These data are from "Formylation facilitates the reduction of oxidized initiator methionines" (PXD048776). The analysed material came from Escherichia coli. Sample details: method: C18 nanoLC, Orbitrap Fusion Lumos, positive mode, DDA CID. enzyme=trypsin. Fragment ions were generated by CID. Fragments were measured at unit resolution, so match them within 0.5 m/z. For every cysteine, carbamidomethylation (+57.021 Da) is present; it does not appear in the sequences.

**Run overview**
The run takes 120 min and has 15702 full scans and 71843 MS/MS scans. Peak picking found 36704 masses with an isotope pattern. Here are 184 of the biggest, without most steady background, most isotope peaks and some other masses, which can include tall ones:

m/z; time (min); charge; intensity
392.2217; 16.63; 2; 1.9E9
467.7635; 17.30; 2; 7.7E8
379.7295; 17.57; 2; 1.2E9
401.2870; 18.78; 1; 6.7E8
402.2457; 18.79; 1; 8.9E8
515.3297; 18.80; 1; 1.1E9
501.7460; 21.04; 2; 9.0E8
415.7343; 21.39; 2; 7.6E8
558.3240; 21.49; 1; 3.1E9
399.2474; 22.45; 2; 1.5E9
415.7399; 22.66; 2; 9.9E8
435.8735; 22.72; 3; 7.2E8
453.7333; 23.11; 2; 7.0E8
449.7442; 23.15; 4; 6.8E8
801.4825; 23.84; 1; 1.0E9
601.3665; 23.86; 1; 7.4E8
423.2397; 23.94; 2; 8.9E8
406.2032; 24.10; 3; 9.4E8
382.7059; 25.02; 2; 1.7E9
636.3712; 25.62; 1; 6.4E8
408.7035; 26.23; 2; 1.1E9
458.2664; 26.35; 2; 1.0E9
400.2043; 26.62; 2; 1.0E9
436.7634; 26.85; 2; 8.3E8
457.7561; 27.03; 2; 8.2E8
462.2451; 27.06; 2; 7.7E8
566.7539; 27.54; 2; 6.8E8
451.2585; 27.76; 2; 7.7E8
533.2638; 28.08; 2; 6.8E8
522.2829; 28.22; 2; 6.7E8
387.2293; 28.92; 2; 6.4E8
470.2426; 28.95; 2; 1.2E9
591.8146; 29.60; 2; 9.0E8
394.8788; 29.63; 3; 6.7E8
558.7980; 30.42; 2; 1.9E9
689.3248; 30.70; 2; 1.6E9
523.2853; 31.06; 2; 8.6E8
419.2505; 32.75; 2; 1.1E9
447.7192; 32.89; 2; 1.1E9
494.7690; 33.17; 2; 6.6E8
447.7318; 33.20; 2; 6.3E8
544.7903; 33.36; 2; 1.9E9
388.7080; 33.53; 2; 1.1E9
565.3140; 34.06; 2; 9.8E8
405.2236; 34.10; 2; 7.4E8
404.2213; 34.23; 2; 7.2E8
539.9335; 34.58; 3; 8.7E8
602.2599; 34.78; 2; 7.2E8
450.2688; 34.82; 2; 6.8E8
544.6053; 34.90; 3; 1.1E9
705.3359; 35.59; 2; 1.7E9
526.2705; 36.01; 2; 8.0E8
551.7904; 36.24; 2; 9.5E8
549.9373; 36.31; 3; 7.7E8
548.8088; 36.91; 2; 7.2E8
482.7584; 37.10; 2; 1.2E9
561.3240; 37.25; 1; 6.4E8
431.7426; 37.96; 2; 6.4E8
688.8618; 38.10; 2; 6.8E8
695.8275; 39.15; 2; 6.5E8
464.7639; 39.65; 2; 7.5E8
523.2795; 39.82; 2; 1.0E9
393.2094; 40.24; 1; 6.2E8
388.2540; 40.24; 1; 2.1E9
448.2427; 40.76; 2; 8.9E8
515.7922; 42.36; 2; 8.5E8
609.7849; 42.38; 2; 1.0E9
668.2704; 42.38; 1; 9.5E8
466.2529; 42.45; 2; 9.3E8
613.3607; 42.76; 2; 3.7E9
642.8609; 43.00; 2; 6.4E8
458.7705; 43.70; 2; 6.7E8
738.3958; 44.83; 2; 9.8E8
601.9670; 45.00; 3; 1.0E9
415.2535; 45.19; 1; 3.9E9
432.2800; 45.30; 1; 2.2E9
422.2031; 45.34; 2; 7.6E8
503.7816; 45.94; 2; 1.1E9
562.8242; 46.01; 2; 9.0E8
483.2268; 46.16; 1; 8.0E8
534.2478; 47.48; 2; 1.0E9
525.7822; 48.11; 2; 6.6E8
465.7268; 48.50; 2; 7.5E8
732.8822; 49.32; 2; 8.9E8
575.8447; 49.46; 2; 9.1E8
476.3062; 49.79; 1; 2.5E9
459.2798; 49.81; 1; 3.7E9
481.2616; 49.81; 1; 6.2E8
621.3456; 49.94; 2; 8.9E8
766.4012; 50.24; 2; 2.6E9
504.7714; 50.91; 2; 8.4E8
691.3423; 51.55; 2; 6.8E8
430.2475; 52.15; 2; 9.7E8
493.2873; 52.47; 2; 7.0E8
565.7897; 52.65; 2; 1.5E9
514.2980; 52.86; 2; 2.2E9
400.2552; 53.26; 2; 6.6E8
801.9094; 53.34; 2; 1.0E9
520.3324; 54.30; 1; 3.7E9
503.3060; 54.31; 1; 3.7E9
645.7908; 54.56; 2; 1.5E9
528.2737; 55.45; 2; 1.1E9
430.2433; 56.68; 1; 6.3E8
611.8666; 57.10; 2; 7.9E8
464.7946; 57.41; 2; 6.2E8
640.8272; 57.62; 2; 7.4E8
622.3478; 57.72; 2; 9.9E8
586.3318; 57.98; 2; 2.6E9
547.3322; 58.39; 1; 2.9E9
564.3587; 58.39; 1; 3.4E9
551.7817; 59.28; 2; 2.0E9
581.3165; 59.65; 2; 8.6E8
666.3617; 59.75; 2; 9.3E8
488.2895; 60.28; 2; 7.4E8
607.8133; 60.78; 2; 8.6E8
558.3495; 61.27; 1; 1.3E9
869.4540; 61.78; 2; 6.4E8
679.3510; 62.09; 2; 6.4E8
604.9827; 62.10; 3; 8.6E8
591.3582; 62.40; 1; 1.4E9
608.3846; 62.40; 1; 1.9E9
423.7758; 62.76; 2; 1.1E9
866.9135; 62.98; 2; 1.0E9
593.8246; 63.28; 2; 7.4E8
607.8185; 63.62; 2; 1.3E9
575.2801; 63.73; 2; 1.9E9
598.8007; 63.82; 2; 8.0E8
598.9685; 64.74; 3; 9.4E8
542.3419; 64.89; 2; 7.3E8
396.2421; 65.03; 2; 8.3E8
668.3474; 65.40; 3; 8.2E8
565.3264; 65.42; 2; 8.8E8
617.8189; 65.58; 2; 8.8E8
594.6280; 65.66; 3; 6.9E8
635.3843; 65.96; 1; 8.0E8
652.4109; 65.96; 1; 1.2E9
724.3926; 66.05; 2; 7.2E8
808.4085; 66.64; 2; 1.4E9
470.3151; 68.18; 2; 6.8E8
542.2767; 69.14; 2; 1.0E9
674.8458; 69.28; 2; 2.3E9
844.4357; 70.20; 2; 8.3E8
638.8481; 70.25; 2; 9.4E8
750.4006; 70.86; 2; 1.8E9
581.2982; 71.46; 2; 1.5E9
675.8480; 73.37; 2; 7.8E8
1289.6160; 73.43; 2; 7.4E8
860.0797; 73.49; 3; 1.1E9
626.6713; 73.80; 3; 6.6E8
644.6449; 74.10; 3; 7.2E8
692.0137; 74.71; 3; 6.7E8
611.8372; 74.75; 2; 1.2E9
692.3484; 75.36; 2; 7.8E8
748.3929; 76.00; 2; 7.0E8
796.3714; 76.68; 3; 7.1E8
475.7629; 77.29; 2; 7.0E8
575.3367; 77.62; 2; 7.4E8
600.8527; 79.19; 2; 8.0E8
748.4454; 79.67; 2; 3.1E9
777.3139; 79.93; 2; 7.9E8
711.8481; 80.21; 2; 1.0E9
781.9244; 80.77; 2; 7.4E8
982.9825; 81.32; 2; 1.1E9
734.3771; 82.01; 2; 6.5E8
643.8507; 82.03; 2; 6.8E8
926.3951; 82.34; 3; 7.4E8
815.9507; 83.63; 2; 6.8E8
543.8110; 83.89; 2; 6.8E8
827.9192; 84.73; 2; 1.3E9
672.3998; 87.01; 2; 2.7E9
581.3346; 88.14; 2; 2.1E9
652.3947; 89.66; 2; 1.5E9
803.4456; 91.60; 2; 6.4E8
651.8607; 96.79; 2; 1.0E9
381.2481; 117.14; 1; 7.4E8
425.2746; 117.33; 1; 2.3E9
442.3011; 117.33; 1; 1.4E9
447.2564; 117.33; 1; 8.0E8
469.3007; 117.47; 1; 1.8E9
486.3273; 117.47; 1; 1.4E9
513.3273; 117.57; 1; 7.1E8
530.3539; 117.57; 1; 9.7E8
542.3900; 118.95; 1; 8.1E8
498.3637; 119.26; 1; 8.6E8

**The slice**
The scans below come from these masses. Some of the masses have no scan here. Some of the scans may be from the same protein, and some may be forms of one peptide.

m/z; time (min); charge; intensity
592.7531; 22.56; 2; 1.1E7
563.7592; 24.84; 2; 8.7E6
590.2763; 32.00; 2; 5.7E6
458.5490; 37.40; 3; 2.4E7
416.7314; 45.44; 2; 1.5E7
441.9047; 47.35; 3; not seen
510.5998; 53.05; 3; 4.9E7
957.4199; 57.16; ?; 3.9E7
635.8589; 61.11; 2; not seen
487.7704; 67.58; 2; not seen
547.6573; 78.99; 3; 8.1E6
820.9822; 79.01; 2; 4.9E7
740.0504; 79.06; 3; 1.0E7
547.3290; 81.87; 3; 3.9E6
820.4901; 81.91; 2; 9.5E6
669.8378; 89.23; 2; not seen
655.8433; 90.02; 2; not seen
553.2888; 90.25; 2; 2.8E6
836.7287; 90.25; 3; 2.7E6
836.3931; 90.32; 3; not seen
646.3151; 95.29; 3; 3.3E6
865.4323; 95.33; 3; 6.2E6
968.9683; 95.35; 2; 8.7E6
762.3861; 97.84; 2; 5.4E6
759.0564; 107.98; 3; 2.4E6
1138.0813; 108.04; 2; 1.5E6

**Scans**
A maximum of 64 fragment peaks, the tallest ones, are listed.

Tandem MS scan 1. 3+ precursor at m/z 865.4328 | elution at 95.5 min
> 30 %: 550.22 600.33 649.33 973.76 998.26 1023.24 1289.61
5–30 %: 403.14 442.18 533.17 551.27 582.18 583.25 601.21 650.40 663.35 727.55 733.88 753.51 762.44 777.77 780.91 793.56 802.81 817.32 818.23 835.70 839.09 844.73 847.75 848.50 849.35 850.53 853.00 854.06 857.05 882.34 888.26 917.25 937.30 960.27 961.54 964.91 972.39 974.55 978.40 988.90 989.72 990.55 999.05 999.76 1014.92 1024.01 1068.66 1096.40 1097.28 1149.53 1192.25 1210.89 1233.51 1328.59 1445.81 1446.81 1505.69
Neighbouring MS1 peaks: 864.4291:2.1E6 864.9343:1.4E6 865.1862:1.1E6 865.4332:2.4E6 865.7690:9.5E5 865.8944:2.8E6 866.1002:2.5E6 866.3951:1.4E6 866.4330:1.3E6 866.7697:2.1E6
First choice: IDSGNIPSQYTESQLAQLVFNNR
Certainty: 90%
Source protein: Peptide transporter CstA (cstA, P15078)
Ions assigned:
ion	m/z
y3+	403.14
y4-NH3+	533.17
y4+	550.22
y4+ iso1	551.27
b6-H2O+	582.18
b6-NH3+	583.25
b6+	600.33
b6+ iso1	601.21
y5+	649.33
y5+ iso1	650.40
y6+	762.44
b15++	817.32
b16++	853.00
b17++	917.25
y8+	961.54
b18++	973.76
y17++	998.26
b19++	1023.24
y11+	1289.61

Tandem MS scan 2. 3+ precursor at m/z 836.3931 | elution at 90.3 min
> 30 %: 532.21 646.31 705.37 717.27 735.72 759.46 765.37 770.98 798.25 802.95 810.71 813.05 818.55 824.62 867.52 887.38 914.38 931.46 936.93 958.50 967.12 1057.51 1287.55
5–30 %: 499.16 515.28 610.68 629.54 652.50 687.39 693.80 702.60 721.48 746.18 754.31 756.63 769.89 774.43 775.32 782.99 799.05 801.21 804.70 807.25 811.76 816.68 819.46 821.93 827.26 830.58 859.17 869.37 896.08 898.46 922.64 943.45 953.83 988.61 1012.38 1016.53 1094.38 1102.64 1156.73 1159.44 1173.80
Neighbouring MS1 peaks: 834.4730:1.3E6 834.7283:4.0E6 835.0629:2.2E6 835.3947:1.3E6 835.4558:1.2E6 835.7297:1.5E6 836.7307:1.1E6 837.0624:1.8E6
First choice: ATSSDLAQIESALNEM[Oxidation]IANNQDR
Certainty: 90%
Source protein: Galactonate operon transcriptional repressor (dgoR, P31460)
Ions assigned:
ion	m/z
y4+	532.21
b7+ or y5+	646.31
y6+	717.27
b8+	774.43
b8+ iso1	775.32
y14++	810.71
y15++	867.52
b9-H2O+	869.37
b9+	887.38
b17++	896.08
b18-H2O++ or y16-H2O++	922.64
y16++ or b18++	931.46
y17++	967.12
b19++	988.61
b10+	1016.53
b13+	1287.55

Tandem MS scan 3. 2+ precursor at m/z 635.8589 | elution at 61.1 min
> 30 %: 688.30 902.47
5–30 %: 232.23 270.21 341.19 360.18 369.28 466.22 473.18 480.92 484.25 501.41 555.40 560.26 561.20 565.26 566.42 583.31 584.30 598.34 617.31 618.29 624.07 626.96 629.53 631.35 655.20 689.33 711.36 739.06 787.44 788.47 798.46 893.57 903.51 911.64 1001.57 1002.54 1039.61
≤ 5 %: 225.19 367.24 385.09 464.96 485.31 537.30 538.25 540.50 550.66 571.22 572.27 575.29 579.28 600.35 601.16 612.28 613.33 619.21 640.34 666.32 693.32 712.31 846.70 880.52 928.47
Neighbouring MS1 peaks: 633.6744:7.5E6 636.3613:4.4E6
First choice: LGVVDVGASLQGR
Certainty: 99%
Source protein: Uncharacterized protein YkgE (ykgE, P77252)
Ions assigned:
ion	m/z
y2+	232.23
b3+	270.21
a4+	341.19
y3+	360.18
b4+	369.28
b5-H2O+	466.22
y4+	473.18
b5+	484.25
b5+ iso1	485.31
y5+	560.26
y5+ iso1	561.20
b6-H2O+	565.26
y12++	579.28
b6+	583.31
b6+ iso1	584.30
p-H2O++	626.96
y6+	631.35
b7+	640.34
y7+	688.30
y7+ iso1	689.33
b8-H2O+	693.32
b8+	711.36
b8+ iso1	712.31
y8+	787.44
y8+ iso1	788.47
b9+	798.46
b10-H2O+	893.57
y9+	902.47
y9+ iso1	903.51
b10+	911.64
y10+	1001.57
y10+ iso1	1002.54
b11+	1039.61

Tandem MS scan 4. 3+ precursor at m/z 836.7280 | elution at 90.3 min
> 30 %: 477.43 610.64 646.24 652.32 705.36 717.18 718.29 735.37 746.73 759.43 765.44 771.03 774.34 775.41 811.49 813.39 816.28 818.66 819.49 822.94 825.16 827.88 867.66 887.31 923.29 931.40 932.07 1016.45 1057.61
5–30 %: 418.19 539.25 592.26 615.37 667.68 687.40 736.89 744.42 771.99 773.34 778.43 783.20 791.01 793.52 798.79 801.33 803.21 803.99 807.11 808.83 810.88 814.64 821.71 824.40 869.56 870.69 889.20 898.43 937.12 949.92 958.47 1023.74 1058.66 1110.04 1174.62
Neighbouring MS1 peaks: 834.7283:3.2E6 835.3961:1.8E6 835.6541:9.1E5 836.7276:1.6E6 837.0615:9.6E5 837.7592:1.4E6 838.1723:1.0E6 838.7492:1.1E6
First choice: ATSSDLAQIESALNEM[Oxidation]IANNQDR selected as M+1
Certainty: 90%
Source protein: Galactonate operon transcriptional repressor (dgoR, P31460)
Ions assigned:
ion	m/z
y3+	418.19
y5+ or b7+	646.24
y6+	717.18
y13++	746.73
b8+	774.34
y14++	810.88
y15++	867.66
b9+	887.31
y16++ or b18++	931.40
b10+	1016.45
y18++	1023.74
b12+	1174.62

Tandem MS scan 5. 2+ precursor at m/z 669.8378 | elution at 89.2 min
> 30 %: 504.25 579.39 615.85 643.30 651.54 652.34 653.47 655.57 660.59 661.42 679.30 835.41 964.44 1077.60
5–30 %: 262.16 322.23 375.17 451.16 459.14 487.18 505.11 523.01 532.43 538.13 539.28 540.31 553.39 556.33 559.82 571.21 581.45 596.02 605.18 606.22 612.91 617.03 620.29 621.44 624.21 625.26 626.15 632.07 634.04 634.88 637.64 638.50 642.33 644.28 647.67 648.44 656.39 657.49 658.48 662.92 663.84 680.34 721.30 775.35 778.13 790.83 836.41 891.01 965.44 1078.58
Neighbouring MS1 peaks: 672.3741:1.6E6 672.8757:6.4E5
First choice: FNLEGVDLEFR
Certainty: 99%
Source protein: ATP-dependent Clp protease ATP-binding subunit ClpX (clpX, P0A6H3)
Ions assigned:
ion	m/z
b2+	262.16
y2+	322.23
b3+	375.17
y3+	451.16
b4-NH3+	487.18
b4+	504.25
b4+ iso1	505.11
y9++	539.28
b6-H2O+	642.33
b6-NH3+	643.30
b6-NH3+ iso1	644.28
p-H2O++	660.59
y5+	679.30
y5+ iso1	680.34
b7+	775.35
y7+	835.41
y7+ iso1	836.41
y8+	964.44
y8+ iso1	965.44
y9+	1077.60
y9+ iso1	1078.58

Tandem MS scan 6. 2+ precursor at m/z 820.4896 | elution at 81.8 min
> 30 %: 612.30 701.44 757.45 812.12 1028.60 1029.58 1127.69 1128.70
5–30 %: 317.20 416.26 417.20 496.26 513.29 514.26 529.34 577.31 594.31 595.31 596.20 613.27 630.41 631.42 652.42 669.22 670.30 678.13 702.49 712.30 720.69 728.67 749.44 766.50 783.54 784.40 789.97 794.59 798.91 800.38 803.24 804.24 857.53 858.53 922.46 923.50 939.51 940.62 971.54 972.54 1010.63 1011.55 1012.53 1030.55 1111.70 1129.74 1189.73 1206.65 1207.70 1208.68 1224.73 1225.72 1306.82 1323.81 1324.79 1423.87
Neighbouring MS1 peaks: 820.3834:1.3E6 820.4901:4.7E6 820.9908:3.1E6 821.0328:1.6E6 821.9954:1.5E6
First choice: ALTNLVGNGVATIVVAK
Certainty: 99%
Source protein: Aerobic C4-dicarboxylate transport protein (dctA, P0A830)
Ions assigned:
ion	m/z
y3+	317.20
y4+	416.26
y4+ iso1	417.20
b5-NH3+	496.26
b5+	513.29
b5+ iso1	514.26
y5+	529.34
b6-H2O+	594.31
b6-NH3+	595.31
b6-NH3+ iso1	596.20
b6+	612.30
b6+ iso1	613.27
y6+	630.41
b7-NH3+	652.42
y14++	678.13
y7+	701.44
y7+ iso1	702.49
y15++	728.67
y8+	800.38
y9+	857.53
y9+ iso1	858.53
b10-NH3+	922.46
b10-NH3+ iso1	923.50
b10+	939.51
b10+ iso1	940.62
y10+	971.54
y11-NH3+	1011.55
y11-NH3+ iso1	1012.53
y11+	1028.60
b12+	1111.70
y12+	1127.69
b13-H2O+	1206.65
b13-NH3+	1207.70
b13-NH3+ iso1	1208.68
b13+	1224.73
b14-NH3+	1306.82
b14+	1323.81

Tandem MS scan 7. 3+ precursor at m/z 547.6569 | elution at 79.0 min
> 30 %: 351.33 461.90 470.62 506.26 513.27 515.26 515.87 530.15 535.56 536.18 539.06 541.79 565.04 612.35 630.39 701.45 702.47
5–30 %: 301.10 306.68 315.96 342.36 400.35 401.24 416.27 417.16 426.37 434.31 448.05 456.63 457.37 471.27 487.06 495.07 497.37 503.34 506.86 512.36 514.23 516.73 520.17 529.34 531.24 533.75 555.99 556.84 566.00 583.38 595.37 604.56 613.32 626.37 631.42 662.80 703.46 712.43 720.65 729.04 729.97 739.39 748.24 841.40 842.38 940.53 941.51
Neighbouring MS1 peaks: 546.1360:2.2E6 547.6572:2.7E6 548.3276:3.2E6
Relative to scan 6, this peptide measures about 0.98 Da heavier. Recurring here: that scan's b5+, b6+, y4+, y5+, y6+, y7+ and y15++.
First choice: ALTNLVGN[Deamidated]GVATIVVAK
Certainty: 95%
Source protein: Aerobic C4-dicarboxylate transport protein (dctA, P0A830)
Ions assigned:
ion	m/z
y6++	315.96
y7++	351.33
y4+	416.27
b10-H2O++	461.90
b10++	470.62
y10++	487.06
b11-H2O++	497.37
b11++	506.26
y5-NH3+	512.36
b5+	513.27
b5+ iso1	514.23
y11++	515.26
y5+	529.34
p-H2O+++	541.79
y12++	565.04
b6-NH3+	595.37
b6+	612.35
y6+	630.39
y6+ iso1	631.42
b14++	662.80
y7+	701.45
y7+ iso1	702.47
b15++	712.43
y15++	729.04
b16++	748.24
b9+	841.40
b9+ iso1	842.38
b10+	940.53
b10+ iso1	941.51

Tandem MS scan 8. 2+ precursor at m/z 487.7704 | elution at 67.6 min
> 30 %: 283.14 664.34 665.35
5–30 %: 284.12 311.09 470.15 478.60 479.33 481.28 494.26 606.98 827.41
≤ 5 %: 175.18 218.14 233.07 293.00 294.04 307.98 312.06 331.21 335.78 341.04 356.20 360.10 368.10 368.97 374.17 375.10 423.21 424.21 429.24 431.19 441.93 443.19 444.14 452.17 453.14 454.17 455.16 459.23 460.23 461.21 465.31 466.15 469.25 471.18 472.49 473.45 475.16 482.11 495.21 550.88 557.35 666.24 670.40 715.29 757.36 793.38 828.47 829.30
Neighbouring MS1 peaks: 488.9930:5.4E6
First choice: FYGLYIAK
Certainty: 99%
Source protein: Peptide transporter CstA (cstA, P15078)
Ions assigned:
ion	m/z
a2+	283.14
b2-NH3+	294.04
b2+	311.09
b3+	368.10
a4+	453.14
p-H2O++	478.60
b4+	481.28
b4+ iso1	482.11
y4+	494.26
y4+ iso1	495.21
y6+	664.34
y6+ iso1	665.35
y7+	827.41

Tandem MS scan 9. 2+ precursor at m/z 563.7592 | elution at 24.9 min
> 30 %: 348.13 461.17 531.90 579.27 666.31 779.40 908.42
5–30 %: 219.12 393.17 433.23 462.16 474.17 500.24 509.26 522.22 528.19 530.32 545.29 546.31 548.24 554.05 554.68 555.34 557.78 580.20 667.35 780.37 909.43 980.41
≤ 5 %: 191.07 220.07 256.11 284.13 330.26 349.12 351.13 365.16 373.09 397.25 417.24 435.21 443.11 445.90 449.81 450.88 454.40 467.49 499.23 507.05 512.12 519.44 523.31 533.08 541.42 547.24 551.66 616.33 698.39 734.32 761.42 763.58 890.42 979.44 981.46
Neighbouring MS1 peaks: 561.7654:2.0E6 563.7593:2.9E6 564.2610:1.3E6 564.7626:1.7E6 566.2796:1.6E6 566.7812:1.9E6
First choice: M[Oxidation]AEISGEM[Oxidation]VK
Certainty: 99%
Source protein: Uncharacterized protein YkgE (ykgE, P77252)
Ions assigned:
ion	m/z
a2+	191.07
b2+	219.12
b3+	348.13
y3+	393.17
a4+	433.23
b4-H2O+	443.11
b4+	461.17
b4+ iso1	462.16
y4+	522.22
y4+ iso1	523.31
b5-H2O+	530.32
b5+	548.24
p-H2O++	554.68
y5+	579.27
y5+ iso1	580.20
y6+	666.31
y6+ iso1	667.35
b7+	734.32
y7-H2O+	761.42
y7+	779.40
y7+ iso1	780.37
y8-H2O+	890.42
y8+	908.42
y8+ iso1	909.43
y9+	979.44
b9+	980.41
b9+ iso1	981.46

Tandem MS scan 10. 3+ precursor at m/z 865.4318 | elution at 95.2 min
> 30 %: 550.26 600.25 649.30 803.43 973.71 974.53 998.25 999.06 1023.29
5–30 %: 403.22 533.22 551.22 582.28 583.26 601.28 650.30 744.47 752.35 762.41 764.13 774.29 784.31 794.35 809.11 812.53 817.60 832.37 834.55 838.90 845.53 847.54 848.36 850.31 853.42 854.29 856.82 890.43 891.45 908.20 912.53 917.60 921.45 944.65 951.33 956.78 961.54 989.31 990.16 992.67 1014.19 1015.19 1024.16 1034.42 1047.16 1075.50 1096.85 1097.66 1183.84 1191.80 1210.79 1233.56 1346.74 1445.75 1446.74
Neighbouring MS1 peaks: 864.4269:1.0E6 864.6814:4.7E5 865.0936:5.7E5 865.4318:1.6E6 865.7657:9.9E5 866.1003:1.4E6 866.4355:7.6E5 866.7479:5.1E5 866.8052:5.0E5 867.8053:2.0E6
Same precursor as scan 1 and at about the same time. Shared peaks include scan 1's b18++, b19++, y3+, y4+, y5+, y6+, y8+ and y17++.
First choice: IDSGNIPSQYTESQLAQLVFNNR
Certainty: 99%
Source protein: Peptide transporter CstA (cstA, P15078)
Ions assigned:
ion	m/z
y3+	403.22
y4-NH3+	533.22
y4+	550.26
y4+ iso1	551.22
b6-H2O+	582.28
b6-NH3+	583.26
b6+	600.25
b6+ iso1	601.28
y5+	649.30
y5+ iso1	650.30
y6-H2O+	744.47
y6+	762.41
b8+	784.31
b15++	817.60
y7+	890.43
b9+	912.53
y8+	961.54
b18++	973.71
y17++	998.25
b19-H2O++	1014.19
b19++	1023.29
b10+	1075.50
b20++	1096.85
y21++	1183.84
b22++	1210.79

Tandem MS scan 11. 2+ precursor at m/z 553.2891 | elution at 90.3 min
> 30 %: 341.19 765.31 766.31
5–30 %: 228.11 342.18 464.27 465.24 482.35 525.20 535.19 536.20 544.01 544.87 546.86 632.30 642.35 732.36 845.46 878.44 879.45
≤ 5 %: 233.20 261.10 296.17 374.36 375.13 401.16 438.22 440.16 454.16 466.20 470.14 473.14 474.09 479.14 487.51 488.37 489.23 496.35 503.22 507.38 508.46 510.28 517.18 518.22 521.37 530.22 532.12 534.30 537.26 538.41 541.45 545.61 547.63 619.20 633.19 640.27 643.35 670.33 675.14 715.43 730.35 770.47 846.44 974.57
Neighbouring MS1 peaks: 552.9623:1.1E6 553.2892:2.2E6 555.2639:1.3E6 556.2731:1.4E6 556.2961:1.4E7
First choice: INLPGM[Oxidation]QFGL
Certainty: 99%
Source protein: Beta-1,6-galactofuranosyltransferase WbbI (wbbI, P37749)
Ions assigned:
ion	m/z
b2+	228.11
b3+	341.19
b4+	438.22
y4+	464.27
p-H2O++	544.01
b6+	642.35
b6+ iso1	643.35
y7+	765.31
y7+ iso1	766.31
b7+	770.47
y8+	878.44

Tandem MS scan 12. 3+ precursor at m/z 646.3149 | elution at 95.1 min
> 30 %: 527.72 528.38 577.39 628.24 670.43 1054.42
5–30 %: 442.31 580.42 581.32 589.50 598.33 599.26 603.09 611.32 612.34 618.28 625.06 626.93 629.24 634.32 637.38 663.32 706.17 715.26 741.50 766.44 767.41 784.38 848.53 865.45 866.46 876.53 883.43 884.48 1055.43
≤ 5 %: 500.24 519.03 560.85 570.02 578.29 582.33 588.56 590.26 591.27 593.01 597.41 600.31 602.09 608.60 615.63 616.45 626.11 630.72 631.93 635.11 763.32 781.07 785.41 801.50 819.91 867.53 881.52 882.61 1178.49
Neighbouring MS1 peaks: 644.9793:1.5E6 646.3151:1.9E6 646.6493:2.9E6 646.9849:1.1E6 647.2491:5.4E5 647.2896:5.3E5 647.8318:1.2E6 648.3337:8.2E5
First choice: ANLDLASVVPELDM[Oxidation]YDR
Certainty: 99%
Source protein: Glucose-1-phosphate adenylyltransferase (glgC, P0A6V3)
Ions assigned:
ion	m/z
b9++	442.31
y8++	527.72
y9++	577.39
b6-NH3+	581.32
b6+	598.33
b6+ iso1	599.26
y10++	626.93
y11++	670.43
y5+	715.26
b8-H2O+	766.44
b8+	784.38
b8+ iso1	785.41
y14++	819.91
b9-H2O+	865.45
b9-H2O+ iso1	866.46
y15++	876.53
b9+	883.43
b9+ iso1	884.48
y8+	1054.42
y8+ iso1	1055.43

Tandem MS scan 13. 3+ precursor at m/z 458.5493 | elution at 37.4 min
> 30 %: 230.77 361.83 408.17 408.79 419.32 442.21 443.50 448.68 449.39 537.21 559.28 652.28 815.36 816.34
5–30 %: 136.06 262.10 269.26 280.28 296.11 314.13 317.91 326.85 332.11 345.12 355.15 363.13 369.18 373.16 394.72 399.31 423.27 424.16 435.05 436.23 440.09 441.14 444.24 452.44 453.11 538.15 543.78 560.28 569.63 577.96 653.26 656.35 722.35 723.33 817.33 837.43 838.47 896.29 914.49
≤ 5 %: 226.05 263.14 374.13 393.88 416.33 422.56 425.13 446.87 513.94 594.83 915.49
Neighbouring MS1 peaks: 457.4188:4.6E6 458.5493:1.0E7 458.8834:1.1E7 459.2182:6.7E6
First choice: HNDGLDYVPTDK
Certainty: 99%
Source protein: Peptide transporter CstA (cstA, P15078)
Ions assigned:
ion	m/z
immonium Y	136.06
y4++	230.77
y2+	262.10
b5++	269.26
y5++	280.28
b6++	326.85
y3-H2O+	345.12
y6++	361.83
y3+	363.13
b7-H2O++	399.31
b7++	408.17
y7++	419.32
b4+	424.16
b4+ iso1	425.13
y4-H2O+	442.21
b8-H2O++	448.68
b5+	537.21
b5+ iso1	538.15
y5+	559.28
y5+ iso1	560.28
b6+	652.28
b6+ iso1	653.26
y6+	722.35
y6+ iso1	723.33
b7+	815.36
b7+ iso1	816.34
y7+	837.43
y7+ iso1	838.47
b8+	914.49
b8+ iso1	915.49

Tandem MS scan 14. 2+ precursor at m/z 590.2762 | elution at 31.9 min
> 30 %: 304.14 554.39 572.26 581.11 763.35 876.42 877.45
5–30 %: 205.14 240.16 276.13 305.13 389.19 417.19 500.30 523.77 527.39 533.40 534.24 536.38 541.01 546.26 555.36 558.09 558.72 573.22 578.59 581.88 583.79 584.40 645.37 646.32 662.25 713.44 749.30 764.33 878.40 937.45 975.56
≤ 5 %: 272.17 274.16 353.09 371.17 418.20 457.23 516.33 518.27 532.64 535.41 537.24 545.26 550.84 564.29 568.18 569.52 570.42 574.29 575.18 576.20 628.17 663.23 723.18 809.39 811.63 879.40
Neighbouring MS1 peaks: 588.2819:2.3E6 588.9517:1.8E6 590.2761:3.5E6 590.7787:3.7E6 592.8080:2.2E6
First choice: M[Oxidation]GVITQYQSH
Certainty: 99%
Source protein: Glucose-1-phosphate adenylyltransferase (glgC, P0A6V3)
Ions assigned:
ion	m/z
b2+	205.14
a3+	276.13
b3+	304.14
y3-H2O+	353.09
y3+	371.17
a4+	389.19
b4+	417.19
b4+ iso1	418.20
b5-H2O+	500.30
b5+	518.27
y4+	534.24
y4+ iso1	535.41
p-H2O++	581.11
b6+	646.32
y5+	662.25
y5+ iso1	663.23
y6+	763.35
y6+ iso1	764.33
b7+	809.39
y7+	876.42
y7+ iso1	877.45
b8+	937.45
y8+	975.56

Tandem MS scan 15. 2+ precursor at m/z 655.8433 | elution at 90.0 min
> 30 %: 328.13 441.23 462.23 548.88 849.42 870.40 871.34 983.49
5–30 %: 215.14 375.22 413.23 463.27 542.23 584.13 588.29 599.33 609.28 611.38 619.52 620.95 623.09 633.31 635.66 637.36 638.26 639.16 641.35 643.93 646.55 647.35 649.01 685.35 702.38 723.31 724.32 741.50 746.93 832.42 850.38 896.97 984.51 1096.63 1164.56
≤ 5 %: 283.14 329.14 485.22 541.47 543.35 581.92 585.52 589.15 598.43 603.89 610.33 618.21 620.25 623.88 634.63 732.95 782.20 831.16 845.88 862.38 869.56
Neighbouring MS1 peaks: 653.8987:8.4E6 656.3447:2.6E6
First choice: DVLIFNFPM[Oxidation]AK
Certainty: 99%
Source protein: Beta-1,6-galactofuranosyltransferase WbbI (wbbI, P37749)
Ions assigned:
ion	m/z
b2+	215.14
b3+	328.13
a4+	413.23
b4+	441.23
y4+	462.23
y4+ iso1	463.27
y9++	548.88
b5+	588.29
b5+ iso1	589.15
y10++	598.43
y5+	609.28
y5+ iso1	610.33
b6-NH3+	685.35
b6+	702.38
y6+	723.31
y6+ iso1	724.32
b7-NH3+	832.42
b7+	849.42
b7+ iso1	850.38
y7+	870.40
y7+ iso1	871.34
y8+	983.49
y8+ iso1	984.51
y9+	1096.63
b10+	1164.56

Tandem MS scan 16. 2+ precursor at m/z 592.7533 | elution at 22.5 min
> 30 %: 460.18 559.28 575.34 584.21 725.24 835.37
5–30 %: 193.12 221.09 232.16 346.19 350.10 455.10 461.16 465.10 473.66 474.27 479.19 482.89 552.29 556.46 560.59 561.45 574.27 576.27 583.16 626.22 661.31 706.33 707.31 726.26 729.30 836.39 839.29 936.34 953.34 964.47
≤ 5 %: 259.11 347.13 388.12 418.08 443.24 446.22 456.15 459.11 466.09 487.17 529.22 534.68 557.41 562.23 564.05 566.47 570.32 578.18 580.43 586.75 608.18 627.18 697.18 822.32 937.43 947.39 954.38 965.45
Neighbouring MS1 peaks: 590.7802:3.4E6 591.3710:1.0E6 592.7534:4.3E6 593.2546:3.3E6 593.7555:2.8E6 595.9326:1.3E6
First choice: GYEEM[Oxidation]VNNGR
Certainty: 99%
Source protein: Protein GlcG (glcG, P0AEQ1)
Ions assigned:
ion	m/z
a2+	193.12
b2+	221.09
y2+	232.16
y3+	346.19
b3+	350.10
y4-NH3+	443.24
y4+	460.18
y8-H2O++	473.66
b4+	479.19
y8++	482.89
y5+	559.28
p-H2O++	584.21
b5-H2O+	608.18
b5+	626.22
b5+ iso1	627.18
y6+	706.33
b6+	725.24
b6+ iso1	726.26
b7-NH3+	822.32
y7+	835.37
y7+ iso1	836.39
b7+	839.29
b8-NH3+	936.34
b8-NH3+ iso1	937.43
y8-NH3+	947.39
b8+	953.34
b8+ iso1	954.38
y8+	964.47
y8+ iso1	965.45

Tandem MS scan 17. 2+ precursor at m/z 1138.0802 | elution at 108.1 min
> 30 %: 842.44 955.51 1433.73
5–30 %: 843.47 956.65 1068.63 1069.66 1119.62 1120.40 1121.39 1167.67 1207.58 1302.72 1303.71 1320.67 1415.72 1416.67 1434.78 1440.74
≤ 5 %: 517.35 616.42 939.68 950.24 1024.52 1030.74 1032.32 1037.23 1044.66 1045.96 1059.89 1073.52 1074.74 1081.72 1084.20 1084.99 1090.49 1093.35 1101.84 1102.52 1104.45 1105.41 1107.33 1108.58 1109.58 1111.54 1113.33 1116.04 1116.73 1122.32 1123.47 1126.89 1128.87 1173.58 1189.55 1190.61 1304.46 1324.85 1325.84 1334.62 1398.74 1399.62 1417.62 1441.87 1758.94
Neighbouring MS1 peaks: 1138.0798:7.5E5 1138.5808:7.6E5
First choice: VNSFCNIDSAVLLPEVWVGR
Certainty: 90%
Source protein: Glucose-1-phosphate adenylyltransferase (glgC, P0A6V3)
Ions assigned:
ion	m/z
y4+	517.35
y5+	616.42
y7+	842.44
y7+ iso1	843.47
y8+	955.51
y8+ iso1	956.65
y9+	1068.63
y9+ iso1	1069.66
b10-H2O+	1090.49
b10+	1108.58
b10+ iso1	1109.58
y10+	1167.67
b11-H2O+	1189.55
b11-NH3+	1190.61
b11+	1207.58
b12-H2O+	1302.72
b12-NH3+	1303.71
b12+	1320.67
y12+	1325.84
b13-H2O+	1415.72
b13-NH3+	1416.67
b13-NH3+ iso1	1417.62
b13+	1433.73
b13+ iso1	1434.78
y13+	1440.74
y13+ iso1	1441.87
b16+	1758.94

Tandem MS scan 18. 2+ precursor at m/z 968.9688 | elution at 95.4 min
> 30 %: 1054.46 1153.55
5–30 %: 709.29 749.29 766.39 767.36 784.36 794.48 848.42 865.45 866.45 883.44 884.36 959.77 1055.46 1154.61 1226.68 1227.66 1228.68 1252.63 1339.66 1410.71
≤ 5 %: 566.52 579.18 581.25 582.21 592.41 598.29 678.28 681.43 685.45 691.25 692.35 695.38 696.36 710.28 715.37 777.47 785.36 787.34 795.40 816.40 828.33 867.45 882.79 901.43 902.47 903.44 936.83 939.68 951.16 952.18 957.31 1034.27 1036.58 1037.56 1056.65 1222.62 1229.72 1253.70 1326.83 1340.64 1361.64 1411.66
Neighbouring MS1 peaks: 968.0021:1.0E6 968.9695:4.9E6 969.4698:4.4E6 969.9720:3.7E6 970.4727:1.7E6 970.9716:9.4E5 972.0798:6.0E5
The same neutral mass as scan 12, in a different charge state and at about the same time. Recurring here: that scan's b6+, b8+, b9+, y5+ and y8+.
First choice: ANLDLASVVPELDM[Oxidation]YDR
Certainty: 99%
Source protein: Glucose-1-phosphate adenylyltransferase (glgC, P0A6V3)
Ions assigned:
ion	m/z
b6-NH3+	581.25
b6+	598.29
b7+	685.45
y5+	715.37
b8-H2O+	766.39
b8+	784.36
b8+ iso1	785.36
y6+	828.33
b9-H2O+	865.45
b9+	883.44
b9+ iso1	884.36
y7+	957.31
y8+	1054.46
y8+ iso1	1055.46
y9+	1153.55
y9+ iso1	1154.61
b12+	1222.62
y10+	1252.63
y10+ iso1	1253.70
y11+	1339.66
y11+ iso1	1340.64
y12+	1410.71
y12+ iso1	1411.66

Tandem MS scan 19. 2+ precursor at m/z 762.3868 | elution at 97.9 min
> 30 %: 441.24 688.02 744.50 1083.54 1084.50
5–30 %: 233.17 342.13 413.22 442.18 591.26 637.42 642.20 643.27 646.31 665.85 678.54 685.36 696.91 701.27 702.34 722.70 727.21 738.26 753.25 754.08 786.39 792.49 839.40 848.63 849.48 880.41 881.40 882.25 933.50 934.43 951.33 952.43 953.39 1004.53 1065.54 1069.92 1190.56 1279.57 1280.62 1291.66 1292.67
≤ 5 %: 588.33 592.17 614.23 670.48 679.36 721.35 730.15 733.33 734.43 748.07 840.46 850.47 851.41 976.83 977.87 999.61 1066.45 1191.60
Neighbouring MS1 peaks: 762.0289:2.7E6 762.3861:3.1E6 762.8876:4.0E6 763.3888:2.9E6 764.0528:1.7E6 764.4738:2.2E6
First choice: LLDVPFTM[Oxidation]ADATTL
Certainty: 99%
Source protein: ATP-dependent Clp protease ATP-binding subunit ClpX (clpX, P0A6H3)
Ions assigned:
ion	m/z
y2+	233.17
b3+	342.13
a4+	413.22
b4+	441.24
b4+ iso1	442.18
y6+	591.26
y6+ iso1	592.17
b6+	685.36
y7+	738.26
p-H2O++	753.25
b7+	786.39
y8+	839.40
b8+	933.50
b8+ iso1	934.43
b9+	1004.53
y10-H2O+	1065.54
y10-H2O+ iso1	1066.45
y10+	1083.54
y10+ iso1	1084.50
b11+	1190.56
b11+ iso1	1191.60
y12-H2O+	1279.57
y12-H2O+ iso1	1280.62
b12+	1291.66
b12+ iso1	1292.67

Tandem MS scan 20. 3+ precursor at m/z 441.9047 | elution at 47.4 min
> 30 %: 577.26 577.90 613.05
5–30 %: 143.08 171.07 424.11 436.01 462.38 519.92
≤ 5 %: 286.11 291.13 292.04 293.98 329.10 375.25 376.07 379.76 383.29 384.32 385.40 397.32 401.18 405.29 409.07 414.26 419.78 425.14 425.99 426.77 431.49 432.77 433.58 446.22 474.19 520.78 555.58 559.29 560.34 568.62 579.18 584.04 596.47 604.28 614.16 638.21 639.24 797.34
First choice: VADDGGHLLALSR
Certainty: 99%
Source protein: Protein GlcG (glcG, P0AEQ1)
Ions assigned:
ion	m/z
a2+	143.08
b2+	171.07
b3+	286.11
y3+	375.25
b8++	383.29
b4+	401.18
y4+	446.22
y9++	462.38
y10++	519.92
y5+	559.29
y11++	577.26
y12++	613.05

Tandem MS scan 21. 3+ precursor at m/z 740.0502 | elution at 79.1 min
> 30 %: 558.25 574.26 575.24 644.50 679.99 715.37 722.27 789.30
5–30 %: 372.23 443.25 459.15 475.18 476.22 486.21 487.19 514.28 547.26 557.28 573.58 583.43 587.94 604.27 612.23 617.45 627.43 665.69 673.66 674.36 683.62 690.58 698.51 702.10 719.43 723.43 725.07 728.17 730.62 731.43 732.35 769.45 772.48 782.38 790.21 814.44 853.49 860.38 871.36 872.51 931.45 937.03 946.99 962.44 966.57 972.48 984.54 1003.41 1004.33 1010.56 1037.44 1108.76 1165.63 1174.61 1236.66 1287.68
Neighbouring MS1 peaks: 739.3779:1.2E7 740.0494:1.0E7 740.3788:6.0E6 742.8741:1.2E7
First choice: not identified

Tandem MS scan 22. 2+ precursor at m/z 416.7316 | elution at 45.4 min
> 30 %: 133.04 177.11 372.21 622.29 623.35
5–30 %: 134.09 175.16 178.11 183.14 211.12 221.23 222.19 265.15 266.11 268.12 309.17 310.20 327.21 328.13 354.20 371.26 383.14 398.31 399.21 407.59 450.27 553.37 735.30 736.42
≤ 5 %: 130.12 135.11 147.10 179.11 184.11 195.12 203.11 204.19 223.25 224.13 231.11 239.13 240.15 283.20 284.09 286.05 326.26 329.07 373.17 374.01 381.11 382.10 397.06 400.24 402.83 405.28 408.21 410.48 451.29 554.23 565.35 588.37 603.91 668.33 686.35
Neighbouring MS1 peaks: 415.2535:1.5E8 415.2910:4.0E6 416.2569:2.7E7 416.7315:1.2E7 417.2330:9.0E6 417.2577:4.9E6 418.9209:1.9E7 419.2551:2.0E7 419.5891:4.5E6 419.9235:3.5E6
First choice: PLGDGFVK
Certainty: 98%
Source protein: Aerobic C4-dicarboxylate transport protein (dctA, P0A830)
Ions assigned:
ion	m/z
y1-NH3+	130.12
y1+	147.10
a2+	183.14
b2+	211.12
b3+	268.12
b4+	383.14
y4+	450.27
y4+ iso1	451.29
y5+	565.35
y6+	622.29
y6+ iso1	623.35
b7-H2O+	668.33
b7+	686.35
y7+	735.30

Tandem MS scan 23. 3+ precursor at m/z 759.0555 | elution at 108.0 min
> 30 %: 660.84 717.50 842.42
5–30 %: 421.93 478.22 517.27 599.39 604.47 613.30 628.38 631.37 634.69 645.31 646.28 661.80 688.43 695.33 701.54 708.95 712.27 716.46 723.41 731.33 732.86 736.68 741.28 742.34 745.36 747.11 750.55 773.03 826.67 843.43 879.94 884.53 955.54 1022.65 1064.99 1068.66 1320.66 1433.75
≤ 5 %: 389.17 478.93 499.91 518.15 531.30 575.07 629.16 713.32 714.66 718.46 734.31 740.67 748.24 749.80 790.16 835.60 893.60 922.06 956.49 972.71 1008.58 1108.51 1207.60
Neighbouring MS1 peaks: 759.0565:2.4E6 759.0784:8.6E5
Same neutral mass as scan 17, in a different charge state and at about the same time. The peaks in common include that scan's b10+, b11+, b12+, b13+, y4+, y7+, y8+ and y9+.
First choice: VNSFCNIDSAVLLPEVWVGR
Certainty: 90%
Source protein: Glucose-1-phosphate adenylyltransferase (glgC, P0A6V3)
Ions assigned:
ion	m/z
y7++	421.93
y4+	517.27
y5-NH3+	599.39
b11++	604.47
b12++	660.84
b13++	717.50
y6+	745.36
y7+	842.42
y7+ iso1	843.43
b16++	879.94
y8+	955.54
y8+ iso1	956.49
y9+	1068.66
b10+	1108.51
b11+	1207.60
b12+	1320.66
b13+	1433.75

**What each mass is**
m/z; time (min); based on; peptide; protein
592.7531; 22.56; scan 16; GYEEM[Oxidation]VNNGR; glcG
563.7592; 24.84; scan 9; M[Oxidation]AEISGEM[Oxidation]VK; ykgE
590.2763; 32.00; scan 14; M[Oxidation]GVITQYQSH; glgC
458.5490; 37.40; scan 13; HNDGLDYVPTDK; cstA
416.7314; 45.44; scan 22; PLGDGFVK; dctA
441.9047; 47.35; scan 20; VADDGGHLLALSR; glcG
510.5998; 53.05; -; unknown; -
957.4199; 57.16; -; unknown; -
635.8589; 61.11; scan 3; LGVVDVGASLQGR; ykgE
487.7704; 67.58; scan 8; FYGLYIAK; cstA
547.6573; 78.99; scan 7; ALTNLVGN[Deamidated]GVATIVVAK; dctA
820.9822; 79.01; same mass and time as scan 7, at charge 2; ALTNLVGN[Deamidated]GVATIVVAK; dctA
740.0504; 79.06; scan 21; unknown; -
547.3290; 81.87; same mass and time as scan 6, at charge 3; ALTNLVGNGVATIVVAK; dctA
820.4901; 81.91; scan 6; ALTNLVGNGVATIVVAK; dctA
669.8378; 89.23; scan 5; FNLEGVDLEFR; clpX
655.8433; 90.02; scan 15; DVLIFNFPM[Oxidation]AK; wbbI
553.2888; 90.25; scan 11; INLPGM[Oxidation]QFGL; wbbI
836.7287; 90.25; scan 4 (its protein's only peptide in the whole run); ATSSDLAQIESALNEM[Oxidation]IANNQDR selected as M+1; dgoR (rests on one peptide)
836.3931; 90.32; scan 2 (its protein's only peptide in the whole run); ATSSDLAQIESALNEM[Oxidation]IANNQDR; dgoR (rests on one peptide)
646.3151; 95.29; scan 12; ANLDLASVVPELDM[Oxidation]YDR; glgC
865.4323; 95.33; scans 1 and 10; IDSGNIPSQYTESQLAQLVFNNR; cstA
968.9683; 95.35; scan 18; ANLDLASVVPELDM[Oxidation]YDR; glgC
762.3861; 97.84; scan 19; LLDVPFTM[Oxidation]ADATTL; clpX
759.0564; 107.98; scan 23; VNSFCNIDSAVLLPEVWVGR; glgC
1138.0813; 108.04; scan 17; VNSFCNIDSAVLLPEVWVGR; glgC

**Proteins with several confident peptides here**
- Scans 1, 8, 10 and 13: 3 peptides of Peptide transporter CstA (cstA, P15078). These scans cover residues 51-58, 74-85 and 621-643 of its 701 residues.
- Scans 3 and 9: 2 peptides of Uncharacterized protein YkgE (ykgE, P77252). These scans cover residues 119-131 and 182-191 of its 239 residues.
- Scans 5 and 19: 2 peptides of ATP-dependent Clp protease ATP-binding subunit ClpX (clpX, P0A6H3). These scans cover residues 135-148 and 341-351 of its 424 residues.
- Scans 6, 7 and 22: 2 peptides of Aerobic C4-dicarboxylate transport protein (dctA, P0A830). These scans cover residues 36-43 and 384-400 of its 428 residues.
- Scans 11 and 15: 2 peptides of Beta-1,6-galactofuranosyltransferase WbbI (wbbI, P37749). These scans cover residues 64-74 and 212-221 of its 330 residues.
- Scans 12, 14, 17, 18 and 23: 3 peptides of Glucose-1-phosphate adenylyltransferase (glgC, P0A6V3). These scans cover residues 69-78, 286-302 and 356-375 of its 431 residues.
- Scans 16 and 20: 2 peptides of Protein GlcG (glcG, P0AEQ1). These scans cover residues 34-46 and 74-83 of its 134 residues.